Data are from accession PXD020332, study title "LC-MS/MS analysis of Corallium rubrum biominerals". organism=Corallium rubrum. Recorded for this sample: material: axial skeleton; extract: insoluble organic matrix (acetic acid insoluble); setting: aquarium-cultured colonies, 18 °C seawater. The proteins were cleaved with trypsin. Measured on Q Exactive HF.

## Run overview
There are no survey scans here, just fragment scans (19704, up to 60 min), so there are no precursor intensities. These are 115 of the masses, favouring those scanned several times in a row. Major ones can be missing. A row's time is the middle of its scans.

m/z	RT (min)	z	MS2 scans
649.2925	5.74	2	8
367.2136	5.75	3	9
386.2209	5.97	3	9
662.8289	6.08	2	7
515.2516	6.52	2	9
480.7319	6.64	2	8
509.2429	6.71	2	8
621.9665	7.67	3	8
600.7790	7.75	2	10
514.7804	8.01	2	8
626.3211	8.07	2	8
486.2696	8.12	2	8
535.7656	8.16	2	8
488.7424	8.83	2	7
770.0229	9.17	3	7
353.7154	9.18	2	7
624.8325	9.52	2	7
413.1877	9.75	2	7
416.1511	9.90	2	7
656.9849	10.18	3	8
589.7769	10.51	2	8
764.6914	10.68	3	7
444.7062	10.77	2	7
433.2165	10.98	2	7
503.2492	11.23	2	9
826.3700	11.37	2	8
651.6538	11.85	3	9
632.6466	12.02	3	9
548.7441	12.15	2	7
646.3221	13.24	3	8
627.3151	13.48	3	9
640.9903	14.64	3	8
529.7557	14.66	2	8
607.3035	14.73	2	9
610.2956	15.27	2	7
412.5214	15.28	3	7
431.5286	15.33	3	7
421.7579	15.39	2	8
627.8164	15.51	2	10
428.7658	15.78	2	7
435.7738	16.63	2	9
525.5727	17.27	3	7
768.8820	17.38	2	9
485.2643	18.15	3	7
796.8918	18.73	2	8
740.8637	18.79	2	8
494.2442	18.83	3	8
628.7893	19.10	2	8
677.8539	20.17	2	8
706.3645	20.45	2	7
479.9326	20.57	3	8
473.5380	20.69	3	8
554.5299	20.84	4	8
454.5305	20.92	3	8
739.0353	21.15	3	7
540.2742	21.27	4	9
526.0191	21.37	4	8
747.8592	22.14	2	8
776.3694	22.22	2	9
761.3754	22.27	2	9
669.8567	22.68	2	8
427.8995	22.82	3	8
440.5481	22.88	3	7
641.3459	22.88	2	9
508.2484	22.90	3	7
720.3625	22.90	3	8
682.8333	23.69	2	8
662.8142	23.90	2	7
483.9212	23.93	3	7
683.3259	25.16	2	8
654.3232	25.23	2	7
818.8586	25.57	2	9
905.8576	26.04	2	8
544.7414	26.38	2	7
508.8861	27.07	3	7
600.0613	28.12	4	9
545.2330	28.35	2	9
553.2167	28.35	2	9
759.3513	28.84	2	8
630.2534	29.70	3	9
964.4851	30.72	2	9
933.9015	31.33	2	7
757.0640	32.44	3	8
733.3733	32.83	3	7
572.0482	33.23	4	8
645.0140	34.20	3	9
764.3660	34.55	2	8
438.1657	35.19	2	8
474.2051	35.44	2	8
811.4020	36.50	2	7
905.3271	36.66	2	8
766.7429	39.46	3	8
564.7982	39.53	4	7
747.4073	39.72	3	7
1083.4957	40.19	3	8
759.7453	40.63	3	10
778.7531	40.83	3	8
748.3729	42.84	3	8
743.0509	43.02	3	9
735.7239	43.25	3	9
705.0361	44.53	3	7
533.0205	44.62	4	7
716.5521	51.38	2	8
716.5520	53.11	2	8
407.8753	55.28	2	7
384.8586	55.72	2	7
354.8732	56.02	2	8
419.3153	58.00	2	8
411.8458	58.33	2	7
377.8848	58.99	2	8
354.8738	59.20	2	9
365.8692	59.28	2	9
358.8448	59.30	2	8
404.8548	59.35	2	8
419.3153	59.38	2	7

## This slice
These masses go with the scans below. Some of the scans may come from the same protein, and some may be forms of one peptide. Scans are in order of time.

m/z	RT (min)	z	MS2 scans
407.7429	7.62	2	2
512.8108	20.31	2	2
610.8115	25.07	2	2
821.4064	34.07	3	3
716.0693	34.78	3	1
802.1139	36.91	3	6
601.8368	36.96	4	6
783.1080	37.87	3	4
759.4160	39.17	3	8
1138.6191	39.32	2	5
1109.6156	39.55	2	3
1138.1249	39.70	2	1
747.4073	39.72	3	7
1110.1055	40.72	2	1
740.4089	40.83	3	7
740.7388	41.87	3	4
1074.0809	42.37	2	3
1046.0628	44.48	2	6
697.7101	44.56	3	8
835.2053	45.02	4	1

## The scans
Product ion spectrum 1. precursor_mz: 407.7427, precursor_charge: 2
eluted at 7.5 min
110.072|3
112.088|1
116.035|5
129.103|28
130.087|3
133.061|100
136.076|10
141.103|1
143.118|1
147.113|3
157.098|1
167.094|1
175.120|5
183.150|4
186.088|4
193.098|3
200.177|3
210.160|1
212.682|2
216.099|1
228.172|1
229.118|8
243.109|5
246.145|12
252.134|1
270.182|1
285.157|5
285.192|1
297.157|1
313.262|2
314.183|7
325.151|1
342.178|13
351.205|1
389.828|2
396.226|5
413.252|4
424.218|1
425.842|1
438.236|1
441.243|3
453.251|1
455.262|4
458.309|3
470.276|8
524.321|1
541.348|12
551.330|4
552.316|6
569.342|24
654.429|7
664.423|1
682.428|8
Candidates, best first:
* KVGQGVIN (0.99)
Peak assignments:
y1-NH3: 116.035
internal VG-CO: 129.103
y1: 133.061
internal VG: 157.098
internal GQ: 186.088
a2: 200.177
b2-H2O: 210.160
b2: 228.172
y2-NH3: 229.118
internal GQG: 243.109
y2: 246.145
internal GVI: 270.182
internal VGQ: 285.157
b3: 285.192
internal VGQG: 342.178
b4-NH3: 396.226
b4: 413.252
b5-NH3: 453.251
b5: 470.276
a6: 541.348
b6-H2O: 551.330
b6-NH3: 552.316
b6: 569.342
a7: 654.429
b7-H2O: 664.423
b7: 682.428

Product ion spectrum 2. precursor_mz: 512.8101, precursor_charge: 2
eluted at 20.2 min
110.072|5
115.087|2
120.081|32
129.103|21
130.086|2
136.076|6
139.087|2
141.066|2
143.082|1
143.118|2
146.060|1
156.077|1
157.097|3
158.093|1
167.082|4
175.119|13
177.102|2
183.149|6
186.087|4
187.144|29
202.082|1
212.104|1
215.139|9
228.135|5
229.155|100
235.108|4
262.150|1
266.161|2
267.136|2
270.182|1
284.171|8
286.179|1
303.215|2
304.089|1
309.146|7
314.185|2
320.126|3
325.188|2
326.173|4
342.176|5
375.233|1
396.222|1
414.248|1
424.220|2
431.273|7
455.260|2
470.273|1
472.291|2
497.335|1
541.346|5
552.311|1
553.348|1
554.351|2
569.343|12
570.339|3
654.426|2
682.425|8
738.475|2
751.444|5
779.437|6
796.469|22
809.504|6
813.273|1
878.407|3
Relative to scan 1, the neutral mass is about 210.13 Da heavier. The peaks in common include scan 1's b5, b6 and b7.
Candidates, best first:
* KVGQGVINPL (0.70)
Peak assignments:
y2: 229.155
internal GVI: 270.182
y3-H2O: 325.188
y3-NH3: 326.173
internal VGQG: 342.176
b4-NH3: 396.222
b5: 470.273
a6: 541.346
b6-NH3: 552.311
b6: 569.343
a7: 654.426
b7: 682.425
b8-NH3: 779.437
b8: 796.469

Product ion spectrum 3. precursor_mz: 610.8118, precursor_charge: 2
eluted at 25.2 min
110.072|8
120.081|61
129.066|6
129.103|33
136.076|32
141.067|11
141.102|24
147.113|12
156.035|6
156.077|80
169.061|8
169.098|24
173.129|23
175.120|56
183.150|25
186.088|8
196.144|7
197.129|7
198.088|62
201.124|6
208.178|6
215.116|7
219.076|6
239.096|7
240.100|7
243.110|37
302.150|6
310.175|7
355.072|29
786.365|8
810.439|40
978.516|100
Candidates, best first:
* [Carbamidomethyl]-ANPAFNNFLR (0.85)
Peak assignments:
imm F: 120.081
b1: 129.066
internal PA-CO: 141.102
internal PA: 169.098
y1: 175.120
a2: 215.116
b2: 243.110
b7: 786.365
y6: 810.439
y8: 978.516

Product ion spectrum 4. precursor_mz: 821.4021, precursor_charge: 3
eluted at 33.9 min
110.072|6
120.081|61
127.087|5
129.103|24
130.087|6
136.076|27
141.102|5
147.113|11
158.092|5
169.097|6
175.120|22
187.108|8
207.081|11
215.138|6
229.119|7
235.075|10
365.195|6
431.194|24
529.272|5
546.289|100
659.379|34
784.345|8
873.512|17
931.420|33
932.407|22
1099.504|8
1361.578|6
Candidates, best first:
* M[Dioxidation]AGQVHQFPAFDVETLLPSNTK (0.40)
Peak assignments:
imm H: 110.072
imm F: 120.081
y1-H2O: 129.103
y1-NH3: 130.087
internal PA-CO: 141.102
y1: 147.113
internal PA: 169.097
a2: 207.081
internal TL: 215.138
internal VE: 229.119
b2: 235.075
internal QVH: 365.195
internal PAFD: 431.194
y5-NH3: 529.272
y5: 546.289
y6: 659.379
b7: 784.345
y8: 873.512
b8: 931.420
b10: 1099.504
b12: 1361.578

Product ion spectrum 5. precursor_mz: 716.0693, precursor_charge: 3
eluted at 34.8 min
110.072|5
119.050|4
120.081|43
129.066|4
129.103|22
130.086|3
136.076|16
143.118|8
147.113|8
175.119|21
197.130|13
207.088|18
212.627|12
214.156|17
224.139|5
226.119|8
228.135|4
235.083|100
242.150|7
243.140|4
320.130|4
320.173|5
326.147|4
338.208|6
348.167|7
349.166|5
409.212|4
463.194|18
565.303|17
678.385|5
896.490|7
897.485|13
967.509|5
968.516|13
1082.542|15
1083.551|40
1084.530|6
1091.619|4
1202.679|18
Candidates, best first:
* QLLEAFNKPSGLAVLGVM[Dioxidation]VK (0.40)
Peak assignments:
imm F: 120.081
y1-H2O: 129.103
y1-NH3: 130.086
y1: 147.113
a2: 214.156
b2-H2O: 224.139
b2: 242.150
internal GVM[Dioxidation]: 320.130
b3-NH3: 338.208
y3: 409.212
y5: 565.303
y6: 678.385
y17 2+: 896.490
y12: 1202.679

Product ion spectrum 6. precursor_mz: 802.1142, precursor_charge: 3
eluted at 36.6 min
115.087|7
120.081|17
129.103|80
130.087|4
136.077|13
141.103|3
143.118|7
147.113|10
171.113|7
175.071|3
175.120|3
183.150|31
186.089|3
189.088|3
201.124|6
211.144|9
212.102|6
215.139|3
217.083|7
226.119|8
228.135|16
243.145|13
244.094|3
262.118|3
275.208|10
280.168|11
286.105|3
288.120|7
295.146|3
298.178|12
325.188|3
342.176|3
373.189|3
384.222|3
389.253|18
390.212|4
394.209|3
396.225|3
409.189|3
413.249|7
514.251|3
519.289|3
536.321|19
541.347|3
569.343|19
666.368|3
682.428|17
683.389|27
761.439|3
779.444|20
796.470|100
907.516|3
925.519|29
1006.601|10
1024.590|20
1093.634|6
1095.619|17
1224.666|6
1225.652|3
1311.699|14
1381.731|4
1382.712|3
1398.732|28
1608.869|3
Candidates, best first: no peptide assigned

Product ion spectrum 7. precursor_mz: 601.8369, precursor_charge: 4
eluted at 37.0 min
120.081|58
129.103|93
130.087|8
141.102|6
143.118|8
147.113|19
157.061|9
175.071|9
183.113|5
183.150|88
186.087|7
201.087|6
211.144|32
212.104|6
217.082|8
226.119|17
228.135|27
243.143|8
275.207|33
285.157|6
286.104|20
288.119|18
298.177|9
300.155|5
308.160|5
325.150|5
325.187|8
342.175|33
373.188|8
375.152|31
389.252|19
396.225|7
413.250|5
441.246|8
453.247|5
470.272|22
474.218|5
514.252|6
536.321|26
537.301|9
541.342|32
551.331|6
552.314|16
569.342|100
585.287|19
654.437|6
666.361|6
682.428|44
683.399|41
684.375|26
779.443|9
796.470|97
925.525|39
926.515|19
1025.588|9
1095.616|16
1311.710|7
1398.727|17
Candidates, best first: no reliable match

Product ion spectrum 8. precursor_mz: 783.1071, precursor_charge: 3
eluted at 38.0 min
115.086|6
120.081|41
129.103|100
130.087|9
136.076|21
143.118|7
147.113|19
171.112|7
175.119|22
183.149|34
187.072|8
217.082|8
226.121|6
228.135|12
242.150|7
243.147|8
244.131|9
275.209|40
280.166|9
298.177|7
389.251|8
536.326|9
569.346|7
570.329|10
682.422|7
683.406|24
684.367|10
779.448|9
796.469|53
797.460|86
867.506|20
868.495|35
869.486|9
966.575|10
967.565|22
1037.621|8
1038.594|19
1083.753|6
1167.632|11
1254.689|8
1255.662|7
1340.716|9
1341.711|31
Candidates, best first:
* KVGQGVINPLSSEAVALFFN[Deamidated]KK (0.85)
Peak assignments:
imm F: 120.081
y1-H2O: 129.103
y1-NH3: 130.087
internal AV-CO: 143.118
y1: 147.113
internal AV: 171.112
internal SE: 217.082
internal IN: 228.135
internal AVA: 242.150
internal N[Deamidated]K: 244.131
y2: 275.209
internal PLS-H2O: 280.166
internal PLS: 298.177
b6: 569.346
b7: 682.422
y5: 684.367
b8-NH3: 779.448
b8: 796.469
y6: 797.460
y7: 868.495
y8: 967.565
y9: 1038.594
y10: 1167.632
y11: 1254.689
y12: 1341.711

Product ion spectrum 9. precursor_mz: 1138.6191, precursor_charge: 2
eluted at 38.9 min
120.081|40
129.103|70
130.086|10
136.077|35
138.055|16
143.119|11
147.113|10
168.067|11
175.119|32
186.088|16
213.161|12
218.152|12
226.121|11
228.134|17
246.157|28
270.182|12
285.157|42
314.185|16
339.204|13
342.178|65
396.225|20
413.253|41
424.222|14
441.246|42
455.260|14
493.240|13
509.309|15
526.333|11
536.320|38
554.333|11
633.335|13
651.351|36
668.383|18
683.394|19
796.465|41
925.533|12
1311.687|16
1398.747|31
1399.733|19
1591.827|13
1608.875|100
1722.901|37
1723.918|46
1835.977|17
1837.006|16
Candidates, best first: unassigned

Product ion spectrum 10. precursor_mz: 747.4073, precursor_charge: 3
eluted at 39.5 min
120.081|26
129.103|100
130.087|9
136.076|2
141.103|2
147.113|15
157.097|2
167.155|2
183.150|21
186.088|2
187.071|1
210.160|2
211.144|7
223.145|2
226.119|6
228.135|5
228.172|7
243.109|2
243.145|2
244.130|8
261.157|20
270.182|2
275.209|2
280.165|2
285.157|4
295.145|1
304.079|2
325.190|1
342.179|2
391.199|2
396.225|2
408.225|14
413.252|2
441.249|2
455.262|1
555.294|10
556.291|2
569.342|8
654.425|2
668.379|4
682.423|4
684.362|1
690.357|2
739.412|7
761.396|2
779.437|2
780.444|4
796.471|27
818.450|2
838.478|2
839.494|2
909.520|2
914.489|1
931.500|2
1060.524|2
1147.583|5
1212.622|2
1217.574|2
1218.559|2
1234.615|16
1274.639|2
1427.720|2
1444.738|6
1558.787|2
Relative to scan 1, this peptide measures about 1425.73 Da heavier. Recurring here: that scan's b2, b4, b6 and b7. Shifted by that mass: scan 1's y1 to 1558.787 (y14 here).
Candidates, best first:
* KVGQGVINPLSSEAVALFFNK with a sodium ion in place of a proton (+21.982 Da); the site is not settled (0.90)
Peak assignments:
imm F: 120.081
y1-H2O: 129.103
y1-NH3: 130.087
y1: 147.113
internal VG: 157.097
internal GQ: 186.088
b2-H2O: 210.160
b2-NH3: 211.144
internal IN: 228.135
b2: 228.172
internal GQG: 243.109
y2-H2O: 243.145
y2-NH3: 244.130
y2: 261.157
internal GVI: 270.182
internal VGQ: 285.157
internal FF: 295.145
internal INP: 325.190
internal VGQG: 342.179
y3-NH3: 391.199
b4-NH3: 396.225
y3: 408.225
b4: 413.252
y8 2+: 455.262
y4: 555.294
b6: 569.342
y5: 668.379
b7: 682.423
y6: 739.412
b8-NH3: 779.437
b8: 796.471
y7: 838.478
y8: 909.520
y17 2+: 914.489
y10: 1147.583
y11-NH3: 1217.574
y11: 1234.615
y13-NH3: 1427.720
y13: 1444.738
y14: 1558.787

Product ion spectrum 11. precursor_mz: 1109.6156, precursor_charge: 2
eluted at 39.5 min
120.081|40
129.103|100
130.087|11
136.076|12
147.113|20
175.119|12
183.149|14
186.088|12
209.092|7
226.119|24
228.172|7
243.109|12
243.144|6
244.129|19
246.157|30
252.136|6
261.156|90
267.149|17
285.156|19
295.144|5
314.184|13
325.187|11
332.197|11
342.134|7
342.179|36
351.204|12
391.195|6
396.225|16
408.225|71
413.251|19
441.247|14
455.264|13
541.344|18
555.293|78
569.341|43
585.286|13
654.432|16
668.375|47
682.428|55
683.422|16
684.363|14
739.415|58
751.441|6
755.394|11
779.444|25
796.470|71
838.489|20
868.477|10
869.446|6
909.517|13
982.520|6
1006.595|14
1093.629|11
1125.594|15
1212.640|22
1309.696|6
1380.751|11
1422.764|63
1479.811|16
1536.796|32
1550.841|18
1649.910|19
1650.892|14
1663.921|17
Relative to scan 10, the neutral mass is about 21.98 Da lighter. Shared peaks include scan 10's y1, y2, y3, y4, y5, y6, y7 and y8. Shifted by that mass: that scan's y10 to 1125.594, y11 to 1212.640, y13 to 1422.764, y14 to 1536.796.
Candidates, best first:
* KVGQGVINPLSSEAVALFFNK (0.99)
Peak assignments:
imm F: 120.081
y1-H2O: 129.103
y1-NH3: 130.087
y1: 147.113
internal GQ: 186.088
b2: 228.172
internal GQG: 243.109
y2-H2O: 243.144
y2-NH3: 244.129
y2: 261.156
internal FF-CO: 267.149
internal VGQ: 285.156
internal FF: 295.144
internal INP: 325.187
internal ALF: 332.197
internal VGQG: 342.179
y3-NH3: 391.195
b4-NH3: 396.225
y3: 408.225
b4: 413.251
a6: 541.344
y4: 555.293
b6: 569.341
internal PLSSEA: 585.286
a7: 654.432
y5: 668.375
b7: 682.428
y6: 739.415
b8-NH3: 779.444
b8: 796.470
y7: 838.489
y8: 909.517
b10: 1006.595
b11: 1093.629
y10: 1125.594
y11: 1212.640
b13: 1309.696
b14: 1380.751
y13: 1422.764
b15: 1479.811
y14: 1536.796
b16: 1550.841
y15: 1649.910
b17: 1663.921

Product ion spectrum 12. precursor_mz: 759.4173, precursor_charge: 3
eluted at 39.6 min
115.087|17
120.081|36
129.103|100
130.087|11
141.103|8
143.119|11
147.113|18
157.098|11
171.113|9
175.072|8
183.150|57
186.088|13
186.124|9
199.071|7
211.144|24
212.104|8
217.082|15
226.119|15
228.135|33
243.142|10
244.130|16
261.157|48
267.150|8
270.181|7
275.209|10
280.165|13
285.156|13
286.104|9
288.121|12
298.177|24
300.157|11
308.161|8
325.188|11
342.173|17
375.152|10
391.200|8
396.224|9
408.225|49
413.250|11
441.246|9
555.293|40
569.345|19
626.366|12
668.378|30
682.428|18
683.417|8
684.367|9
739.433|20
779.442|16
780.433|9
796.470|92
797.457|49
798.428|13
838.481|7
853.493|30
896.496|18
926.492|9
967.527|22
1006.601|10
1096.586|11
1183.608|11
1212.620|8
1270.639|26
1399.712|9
Candidates, best first: no reliable match

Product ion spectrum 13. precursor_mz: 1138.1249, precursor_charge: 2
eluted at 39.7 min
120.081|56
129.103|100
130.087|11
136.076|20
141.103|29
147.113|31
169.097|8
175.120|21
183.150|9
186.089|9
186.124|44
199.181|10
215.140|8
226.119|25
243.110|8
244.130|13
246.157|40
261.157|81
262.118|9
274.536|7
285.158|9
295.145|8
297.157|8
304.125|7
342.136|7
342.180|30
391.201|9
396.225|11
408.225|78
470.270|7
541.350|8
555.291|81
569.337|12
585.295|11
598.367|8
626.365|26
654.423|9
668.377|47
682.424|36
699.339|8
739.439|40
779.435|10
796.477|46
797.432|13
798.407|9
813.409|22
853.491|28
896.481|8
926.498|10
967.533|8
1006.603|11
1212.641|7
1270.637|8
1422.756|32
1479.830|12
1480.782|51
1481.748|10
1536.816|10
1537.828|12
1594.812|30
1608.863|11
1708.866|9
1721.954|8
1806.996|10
Candidates, best first:
* K[Carbamidomethyl]VGQGVINPLSSEAVALFFNK (0.25)
* [Carbamidomethyl]-KVGQGVINPLSSEAVALFFNK (0.10)
The fragments leave the site open.
Peak assignments for the first candidate:
imm F: 120.081
y1-H2O: 129.103
y1-NH3: 130.087
y1: 147.113
internal GQ: 186.089
internal GQG: 243.110
y2-NH3: 244.130
y2: 261.157
internal FN: 262.118
internal VGQ: 285.158
internal FF: 295.145
internal VGQG: 342.180
y3-NH3: 391.201
y3: 408.225
b4: 470.270
y4: 555.291
a6: 598.367
b6: 626.365
y5: 668.377
b7: 739.439
b8: 853.491
y18 2+: 967.533
y11: 1212.641
y13: 1422.756
b15: 1536.816
b15 isotope: 1537.828

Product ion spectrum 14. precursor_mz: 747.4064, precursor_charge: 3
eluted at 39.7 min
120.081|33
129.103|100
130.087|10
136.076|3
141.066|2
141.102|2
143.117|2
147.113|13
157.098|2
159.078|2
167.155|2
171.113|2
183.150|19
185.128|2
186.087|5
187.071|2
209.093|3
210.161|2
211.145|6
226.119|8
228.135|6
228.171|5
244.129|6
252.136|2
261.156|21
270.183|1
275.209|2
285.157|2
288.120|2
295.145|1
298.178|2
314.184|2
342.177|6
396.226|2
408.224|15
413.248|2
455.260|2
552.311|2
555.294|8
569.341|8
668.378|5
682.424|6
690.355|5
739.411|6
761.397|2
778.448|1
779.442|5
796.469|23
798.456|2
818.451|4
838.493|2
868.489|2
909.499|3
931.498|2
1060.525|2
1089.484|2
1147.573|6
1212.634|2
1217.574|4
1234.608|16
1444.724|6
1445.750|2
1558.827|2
The same precursor as scan 10 and at about the same time. Recurring here: that scan's y3, y4, y5, y6, y7, y8 2+, y10 and y11.
Candidates, best first:
* KVGQGVINPLSSEAVALFFNK and a sodium ion in place of a proton (+21.982 Da), position not fixed by the fragments (0.90)
Peak assignments:
imm F: 120.081
y1-H2O: 129.103
y1-NH3: 130.087
internal AV-CO: 143.117
y1: 147.113
internal VG: 157.098
internal AV: 171.113
internal AL: 185.128
internal GQ: 186.087
b2-H2O: 210.161
b2-NH3: 211.145
internal IN: 228.135
b2: 228.171
y2-NH3: 244.129
y2: 261.156
internal GVI: 270.183
internal VGQ: 285.157
internal FF: 295.145
internal PLS: 298.178
internal VGQG: 342.177
b4-NH3: 396.226
y3: 408.224
b4: 413.248
y8 2+: 455.260
b6-NH3: 552.311
y4: 555.294
b6: 569.341
y5: 668.378
b7: 682.424
y6: 739.411
b8-H2O: 778.448
b8-NH3: 779.442
b8: 796.469
y7: 838.493
y10: 1147.573
y11-NH3: 1217.574
y11: 1234.608

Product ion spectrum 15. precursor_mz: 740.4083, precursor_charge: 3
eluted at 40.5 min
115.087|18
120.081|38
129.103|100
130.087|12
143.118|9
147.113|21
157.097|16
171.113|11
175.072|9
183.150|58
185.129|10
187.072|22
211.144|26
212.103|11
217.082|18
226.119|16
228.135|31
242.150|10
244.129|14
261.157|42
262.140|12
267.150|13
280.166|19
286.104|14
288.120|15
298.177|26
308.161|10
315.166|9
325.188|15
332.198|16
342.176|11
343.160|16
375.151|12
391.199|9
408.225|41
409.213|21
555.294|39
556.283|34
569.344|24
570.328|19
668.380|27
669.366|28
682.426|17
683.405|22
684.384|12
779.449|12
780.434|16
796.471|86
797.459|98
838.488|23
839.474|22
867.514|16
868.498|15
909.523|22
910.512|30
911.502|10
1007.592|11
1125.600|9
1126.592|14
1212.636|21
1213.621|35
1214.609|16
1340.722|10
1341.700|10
Against scan 11, the neutral mass is about 0.99 Da heavier. The peaks in common include scan 11's y2, y3, y4, y5, y7, y8, y10 and y11. Moved by the same mass: scan 11's b8 to 797.459, b10 to 1007.592.
Candidates, best first:
* KVGQGVIN[Deamidated]PLSSEAVALFFNK (0.75)
* KVGQ[Deamidated]GVINPLSSEAVALFFNK (0.20)
The fragments leave the site open.
Peak assignments for the first candidate:
imm F: 120.081
y1-H2O: 129.103
y1-NH3: 130.087
y1: 147.113
b2-NH3: 211.144
internal AVA: 242.150
y2-NH3: 244.129
y2: 261.157
internal PLS-H2O: 280.166
internal SEA: 288.120
internal PLS: 298.177
internal ALF: 332.198
internal VGQG: 342.176
internal SSEA: 375.151
y3-NH3: 391.199
y3: 408.225
y4: 555.294
b6: 569.344
y5: 668.380
b7: 682.426
b8-H2O: 779.449
b8-NH3: 780.434
b8: 797.459
y7: 838.488
y8: 909.523
b10: 1007.592
y10: 1125.600
y11: 1212.636

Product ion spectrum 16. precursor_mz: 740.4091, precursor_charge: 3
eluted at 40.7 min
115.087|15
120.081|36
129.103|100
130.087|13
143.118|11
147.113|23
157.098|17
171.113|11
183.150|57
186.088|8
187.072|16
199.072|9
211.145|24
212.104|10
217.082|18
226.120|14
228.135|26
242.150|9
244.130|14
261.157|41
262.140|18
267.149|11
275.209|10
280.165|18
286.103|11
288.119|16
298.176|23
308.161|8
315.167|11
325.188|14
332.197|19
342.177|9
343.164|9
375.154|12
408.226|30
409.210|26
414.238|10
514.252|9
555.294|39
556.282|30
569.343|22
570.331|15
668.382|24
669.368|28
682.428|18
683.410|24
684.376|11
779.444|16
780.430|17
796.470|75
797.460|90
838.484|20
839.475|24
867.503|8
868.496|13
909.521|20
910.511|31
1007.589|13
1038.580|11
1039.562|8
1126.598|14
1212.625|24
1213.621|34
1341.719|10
Compared with scan 11, the neutral mass is about 0.99 Da heavier. Recurring here: that scan's y1, y2, y3, y4, y5, y7, y8 and y11. Moved by the same mass: scan 11's b4 to 414.238, b6 to 570.331, b7 to 683.410, b8 to 797.460, b10 to 1007.589.
Candidates, best first:
* KVGQ[Deamidated]GVINPLSSEAVALFFNK (0.65)
* KVGQGVIN[Deamidated]PLSSEAVALFFNK (0.30)
The fragments leave the site open.
Peak assignments for the first candidate:
imm F: 120.081
y1-H2O: 129.103
y1-NH3: 130.087
y1: 147.113
b2-NH3: 211.145
internal AVA: 242.150
y2-NH3: 244.130
y2: 261.157
internal PLS-H2O: 280.165
internal SEA: 288.119
internal PLS: 298.176
internal INP: 325.188
internal ALF: 332.197
internal VGQ[Deamidated]G: 343.164
internal SSEA: 375.154
y3: 408.226
b4: 414.238
internal PLSSE: 514.252
y4: 555.294
b6: 570.331
y5: 668.382
b7: 683.410
b8-H2O: 779.444
b8-NH3: 780.430
b8: 797.460
y7: 838.484
y8: 909.521
b10: 1007.589
y9: 1038.580
y11: 1212.625
y11 isotope: 1213.621

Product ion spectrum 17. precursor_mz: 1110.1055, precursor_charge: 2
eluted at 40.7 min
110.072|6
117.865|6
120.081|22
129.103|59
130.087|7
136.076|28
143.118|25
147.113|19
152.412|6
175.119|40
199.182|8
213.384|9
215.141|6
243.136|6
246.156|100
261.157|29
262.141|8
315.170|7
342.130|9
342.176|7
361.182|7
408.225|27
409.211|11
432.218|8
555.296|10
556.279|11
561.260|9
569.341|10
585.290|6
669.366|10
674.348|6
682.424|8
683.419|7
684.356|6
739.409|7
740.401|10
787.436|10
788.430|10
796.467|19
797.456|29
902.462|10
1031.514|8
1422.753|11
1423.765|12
Relative to scan 11, the neutral mass is about 0.98 Da heavier. The peaks in common include that scan's b6, b7, b8 and y1. Moved by the same mass: scan 11's y2 to 262.141, y3 to 409.211, y4 to 556.279, y5 to 669.366, y6 to 740.401.
Candidates, best first:
* KVGQGVINPLSSEAVALFFN[Deamidated]K (0.75)
Peak assignments:
imm F: 120.081
y1-H2O: 129.103
y1-NH3: 130.087
y1: 147.113
y2: 262.141
internal VGQG: 342.176
y3: 409.211
y4: 556.279
b6: 569.341
internal PLSSEA: 585.290
y5: 669.366
b7: 682.424
y6: 740.401
b8: 796.467
y13: 1423.765

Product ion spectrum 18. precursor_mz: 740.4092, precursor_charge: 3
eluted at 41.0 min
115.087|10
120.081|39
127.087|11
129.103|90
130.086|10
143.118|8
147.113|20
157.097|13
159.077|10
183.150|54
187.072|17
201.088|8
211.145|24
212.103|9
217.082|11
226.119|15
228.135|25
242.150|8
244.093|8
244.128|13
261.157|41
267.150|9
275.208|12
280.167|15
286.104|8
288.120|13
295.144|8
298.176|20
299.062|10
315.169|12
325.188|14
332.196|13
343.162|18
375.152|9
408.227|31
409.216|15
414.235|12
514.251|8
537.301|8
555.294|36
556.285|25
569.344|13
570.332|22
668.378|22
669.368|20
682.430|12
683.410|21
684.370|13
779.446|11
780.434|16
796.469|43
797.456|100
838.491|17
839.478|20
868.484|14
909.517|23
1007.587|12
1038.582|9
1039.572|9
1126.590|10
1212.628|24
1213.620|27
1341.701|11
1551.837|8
Against scan 11, this peptide measures about 0.99 Da heavier. Recurring here: that scan's y1, y2, y3, y4, y5, y7, y8 and y11. Moved by the same mass: that scan's b4 to 414.235, b6 to 570.332, b7 to 683.410, b8 to 797.456, b10 to 1007.587.
Candidates, best first:
* KVGQ[Deamidated]GVINPLSSEAVALFFNK (0.85)
* KVGQGVIN[Deamidated]PLSSEAVALFFNK (0.10)
The fragments leave the site open.
Peak assignments for the first candidate:
imm F: 120.081
y1-H2O: 129.103
y1-NH3: 130.086
y1: 147.113
internal VG: 157.097
internal GQ[Deamidated]-CO: 159.077
internal GQ[Deamidated]: 187.072
internal EA: 201.088
b2-NH3: 211.145
internal NP: 212.103
internal SE: 217.082
internal IN: 228.135
internal AVA: 242.150
internal GQ[Deamidated]G: 244.093
y2-NH3: 244.128
y2: 261.157
internal FF-CO: 267.150
internal PLS-H2O: 280.167
internal SEA: 288.120
internal FF: 295.144
internal PLS: 298.176
internal INP: 325.188
internal ALF: 332.196
internal VGQ[Deamidated]G: 343.162
internal SSEA: 375.152
y3: 408.227
b4: 414.235
internal PLSSE: 514.251
y4: 555.294
b6: 570.332
y5: 668.378
b7: 683.410
b8-H2O: 779.446
b8-NH3: 780.434
b8: 797.456
y7: 838.491
y8: 909.517
b10: 1007.587
y11: 1212.628
b16: 1551.837

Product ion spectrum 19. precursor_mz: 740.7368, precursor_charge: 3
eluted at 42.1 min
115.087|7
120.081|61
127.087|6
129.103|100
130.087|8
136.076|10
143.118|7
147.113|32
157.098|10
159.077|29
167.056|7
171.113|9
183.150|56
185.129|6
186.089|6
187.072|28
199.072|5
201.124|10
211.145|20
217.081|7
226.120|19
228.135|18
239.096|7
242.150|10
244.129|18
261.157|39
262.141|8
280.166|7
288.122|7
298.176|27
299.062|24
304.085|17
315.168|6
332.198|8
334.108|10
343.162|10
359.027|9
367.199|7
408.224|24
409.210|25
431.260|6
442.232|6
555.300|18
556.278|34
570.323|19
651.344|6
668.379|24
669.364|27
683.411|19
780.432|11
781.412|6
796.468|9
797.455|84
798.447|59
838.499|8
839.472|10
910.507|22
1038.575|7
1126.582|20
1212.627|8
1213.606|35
Against scan 18, this peptide measures about 0.98 Da heavier. The peaks in common include scan 18's b6, b7, b8 and y1. Shifted by that mass: that scan's y2 to 262.141, y3 to 409.210, y4 to 556.278, y5 to 669.364, y7 to 839.472.
Candidates, best first:
* KVGQ[Deamidated]GVINPLSSEAVALFFN[Deamidated]K (0.90)
Peak assignments:
imm F: 120.081
y1-H2O: 129.103
y1-NH3: 130.087
y1: 147.113
b2-NH3: 211.145
internal AVA: 242.150
y2-H2O: 244.129
y2: 262.141
internal PLS-H2O: 280.166
internal SEA: 288.122
internal PLS: 298.176
internal ALF: 332.198
internal VGQ[Deamidated]G: 343.162
y3: 409.210
y4: 556.278
b6: 570.323
y5: 669.364
b7: 683.411
b8-NH3: 780.432
b8: 797.455
y7: 839.472
y8: 910.507
y10: 1126.582
y11: 1213.606

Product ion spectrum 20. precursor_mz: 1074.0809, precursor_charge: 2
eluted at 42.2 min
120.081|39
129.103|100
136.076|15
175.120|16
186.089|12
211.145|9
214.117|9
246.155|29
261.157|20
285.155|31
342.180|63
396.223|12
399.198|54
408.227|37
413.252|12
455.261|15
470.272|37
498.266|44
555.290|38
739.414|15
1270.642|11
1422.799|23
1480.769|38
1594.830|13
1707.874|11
Candidates, best first:
* [Carbamidomethyl]-VGQGVINPLSSEAVALFFNK (0.40)
Peak assignments:
imm F: 120.081
a1: 129.103
internal GQ: 186.089
internal PL: 211.145
b2: 214.117
y2: 261.157
internal QGV: 285.155
b3: 342.180
b4: 399.198
y3: 408.227
a5: 470.272
b5: 498.266
y4: 555.290
y6: 739.414

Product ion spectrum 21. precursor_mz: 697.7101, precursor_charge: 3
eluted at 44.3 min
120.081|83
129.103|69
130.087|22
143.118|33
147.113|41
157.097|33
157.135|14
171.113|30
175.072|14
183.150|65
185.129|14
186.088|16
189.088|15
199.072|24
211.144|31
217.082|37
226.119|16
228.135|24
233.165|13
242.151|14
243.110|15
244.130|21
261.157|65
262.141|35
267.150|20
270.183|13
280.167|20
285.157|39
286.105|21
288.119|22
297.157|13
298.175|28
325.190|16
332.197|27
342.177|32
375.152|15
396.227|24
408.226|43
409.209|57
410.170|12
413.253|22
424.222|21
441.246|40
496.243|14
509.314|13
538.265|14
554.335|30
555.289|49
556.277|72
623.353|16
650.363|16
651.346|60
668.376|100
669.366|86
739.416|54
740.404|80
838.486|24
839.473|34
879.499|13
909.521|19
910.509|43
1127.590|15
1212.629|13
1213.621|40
Against scan 19, the neutral mass is about 129.08 Da lighter. Shared peaks include scan 19's y1, y2, y3, y4, y5, y7, y8 and y11. Moved by the same mass: scan 19's b6 to 441.246 (b5 here), b7 to 554.335 (b6 here), b8 to 668.376 (b7 here).
Candidates, best first:
* VGQGVINPLSSEAVALFFN[Deamidated]K (0.60)
* VGQGVIN[Deamidated]PLSSEAVALFFNK (0.35)
The fragments leave the site open.
Peak assignments for the first candidate:
imm F: 120.081
a2: 129.103
y1-NH3: 130.087
internal AV-CO: 143.118
y1: 147.113
b2: 157.097
internal AL-CO: 157.135
internal AV: 171.113
internal SS: 175.072
internal PL-CO: 183.150
internal AL: 185.129
internal GQ: 186.088
internal SE-CO: 189.088
internal SE-H2O: 199.072
internal PL: 211.144
internal SE: 217.082
internal IN: 228.135
internal AVA: 242.151
internal GQG: 243.110
y2-H2O: 244.130
y2: 262.141
b3-H2O: 267.150
internal GVI: 270.183
internal PLS-H2O: 280.167
b3: 285.157
internal SEA: 288.119
internal PLS: 298.175
internal INP: 325.190
internal ALF: 332.197
b4: 342.177
internal SSEA: 375.152
y3: 409.209
internal FFN[Deamidated]: 410.170
a5: 413.253
b5-NH3: 424.222
b5: 441.246
y4-H2O: 538.265
b6: 554.335
y10-NH3 2+: 555.289
y4: 556.277
b7-H2O: 650.363
b7-NH3: 651.346
b7: 668.376
y5: 669.366
y6: 740.404
y7: 839.473
y8: 910.509
y11: 1213.621

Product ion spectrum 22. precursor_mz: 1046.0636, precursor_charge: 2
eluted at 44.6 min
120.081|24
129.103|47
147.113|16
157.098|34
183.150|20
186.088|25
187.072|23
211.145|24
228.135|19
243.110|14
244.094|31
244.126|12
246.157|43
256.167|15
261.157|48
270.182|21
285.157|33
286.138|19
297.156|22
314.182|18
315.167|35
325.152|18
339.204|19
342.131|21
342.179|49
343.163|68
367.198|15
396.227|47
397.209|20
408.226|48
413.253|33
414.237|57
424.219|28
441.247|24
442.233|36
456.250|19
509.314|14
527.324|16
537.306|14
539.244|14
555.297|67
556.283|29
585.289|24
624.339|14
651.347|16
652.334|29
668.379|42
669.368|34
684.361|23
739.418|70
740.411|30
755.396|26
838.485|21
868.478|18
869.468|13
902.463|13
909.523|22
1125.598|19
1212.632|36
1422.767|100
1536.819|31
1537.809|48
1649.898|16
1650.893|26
Against scan 18, the neutral mass is about 128.09 Da lighter. The peaks in common include that scan's y1, y2, y3, y4, y5, y7, y8 and y11. Moved by the same mass: scan 18's b4 to 286.138 (b3 here), b6 to 442.233 (b5 here).
Candidates, best first:
* VGQ[Deamidated]GVINPLSSEAVALFFNK (0.70)
* VGQGVIN[Deamidated]PLSSEAVALFFNK (0.15)
The fragments leave the site open.
Peak assignments for the first candidate:
imm F: 120.081
a2: 129.103
y1: 147.113
b2: 157.098
internal PL-CO: 183.150
internal GQ[Deamidated]: 187.072
internal PL: 211.145
internal IN: 228.135
internal GQ[Deamidated]G: 244.094
y2: 261.157
internal GVI: 270.182
b3: 286.138
a4: 315.167
b4-H2O: 325.152
b4: 343.163
y3: 408.226
a5: 414.237
b5-H2O: 424.219
b5: 442.233
b6-H2O: 537.306
y4: 555.297
internal PLSSEA: 585.289
b7-H2O: 651.347
b7-NH3: 652.334
y5: 668.379
y6: 739.418
y7: 838.485
y8: 909.523
y10: 1125.598
y11: 1212.632
y13: 1422.767
y15: 1649.898
y15 isotope: 1650.893

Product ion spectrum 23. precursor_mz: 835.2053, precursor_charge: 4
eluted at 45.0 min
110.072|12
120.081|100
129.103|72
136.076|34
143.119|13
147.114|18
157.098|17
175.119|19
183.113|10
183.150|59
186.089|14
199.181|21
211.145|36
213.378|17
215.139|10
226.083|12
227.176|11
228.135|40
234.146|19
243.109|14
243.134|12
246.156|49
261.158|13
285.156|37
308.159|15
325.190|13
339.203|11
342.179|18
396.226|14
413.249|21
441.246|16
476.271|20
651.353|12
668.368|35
Candidates, best first:
* VGQGVINPLSSEAVALFFNKKWNTFIELSK picked at isotope +1 (0.75)
* VGQGVINPLSSEAVALFFN[Deamidated]KKWNTFIELSK (0.05)
The extra dalton could be deamidation or an isotope peak.
Peak assignments for the first candidate:
imm F: 120.081
a2: 129.103
y1: 147.114
b2: 157.098
internal PL-CO: 183.150
internal GQ: 186.089
internal PL: 211.145
internal IE-CO: 215.139
internal IN: 228.135
y2: 234.146
internal GQG: 243.109
internal IE: 243.134
b3: 285.156
internal INP: 325.190
b4: 342.179
a5: 413.249
b5: 441.246
y4: 476.271
b7-NH3: 651.353
b7: 668.368

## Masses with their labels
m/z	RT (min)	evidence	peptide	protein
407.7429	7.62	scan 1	KVGQGVIN	Scleritin (I1VRM5)
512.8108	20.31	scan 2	KVGQGVINPL (uncertain)	Scleritin (I1VRM5), if the peptide is right
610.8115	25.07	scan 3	[Carbamidomethyl]-ANPAFNNFLR	CA4
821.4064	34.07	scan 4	M[Dioxidation]AGQVHQFPAFDVETLLPSNTK (only a guess)	CA4, if the peptide is right
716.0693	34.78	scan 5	QLLEAFNKPSGLAVLGVM[Dioxidation]VK (only a guess)	CA4, if the peptide is right
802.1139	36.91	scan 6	unknown	-
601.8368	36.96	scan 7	unknown	-
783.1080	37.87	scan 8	KVGQGVINPLSSEAVALFFN[Deamidated]KK	Scleritin (I1VRM5)
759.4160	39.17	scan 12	unknown	-
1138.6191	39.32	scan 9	unknown	-
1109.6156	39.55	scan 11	KVGQGVINPLSSEAVALFFNK	Scleritin (I1VRM5)
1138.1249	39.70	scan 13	K[Carbamidomethyl]VGQGVINPLSSEAVALFFNK (only a guess)	Scleritin (I1VRM5), if the peptide is right
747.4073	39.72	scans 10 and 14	KVGQGVINPLSSEAVALFFNK plus a sodium ion in place of a proton (+21.982 Da), site not determined	Scleritin (I1VRM5)
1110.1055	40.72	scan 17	KVGQGVINPLSSEAVALFFN[Deamidated]K (uncertain)	Scleritin (I1VRM5), if the peptide is right
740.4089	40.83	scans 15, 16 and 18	KVGQ[Deamidated]GVINPLSSEAVALFFNK (site uncertain)	Scleritin (I1VRM5)
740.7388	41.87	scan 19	KVGQ[Deamidated]GVINPLSSEAVALFFN[Deamidated]K	Scleritin (I1VRM5)
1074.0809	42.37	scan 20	[Carbamidomethyl]-VGQGVINPLSSEAVALFFNK (only a guess)	Scleritin (I1VRM5), if the peptide is right
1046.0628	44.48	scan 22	VGQ[Deamidated]GVINPLSSEAVALFFNK (site uncertain)	Scleritin (I1VRM5)
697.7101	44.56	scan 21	VGQGVINPLSSEAVALFFN[Deamidated]K (site uncertain)	Scleritin (I1VRM5)
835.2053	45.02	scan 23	VGQGVINPLSSEAVALFFNKKWNTFIELSK picked at isotope +1 (uncertain)	Scleritin (I1VRM5)

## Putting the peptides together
- Scans 1, 8, 10, 11, 14, 15, 16, 18, 19, 21, 22 and 23: 5 peptides of Scleritin (I1VRM5, Corallium rubrum). These scans cover residues 36-66 of its 155 residues. Scans 2, 13, 17 and 20 may belong here too.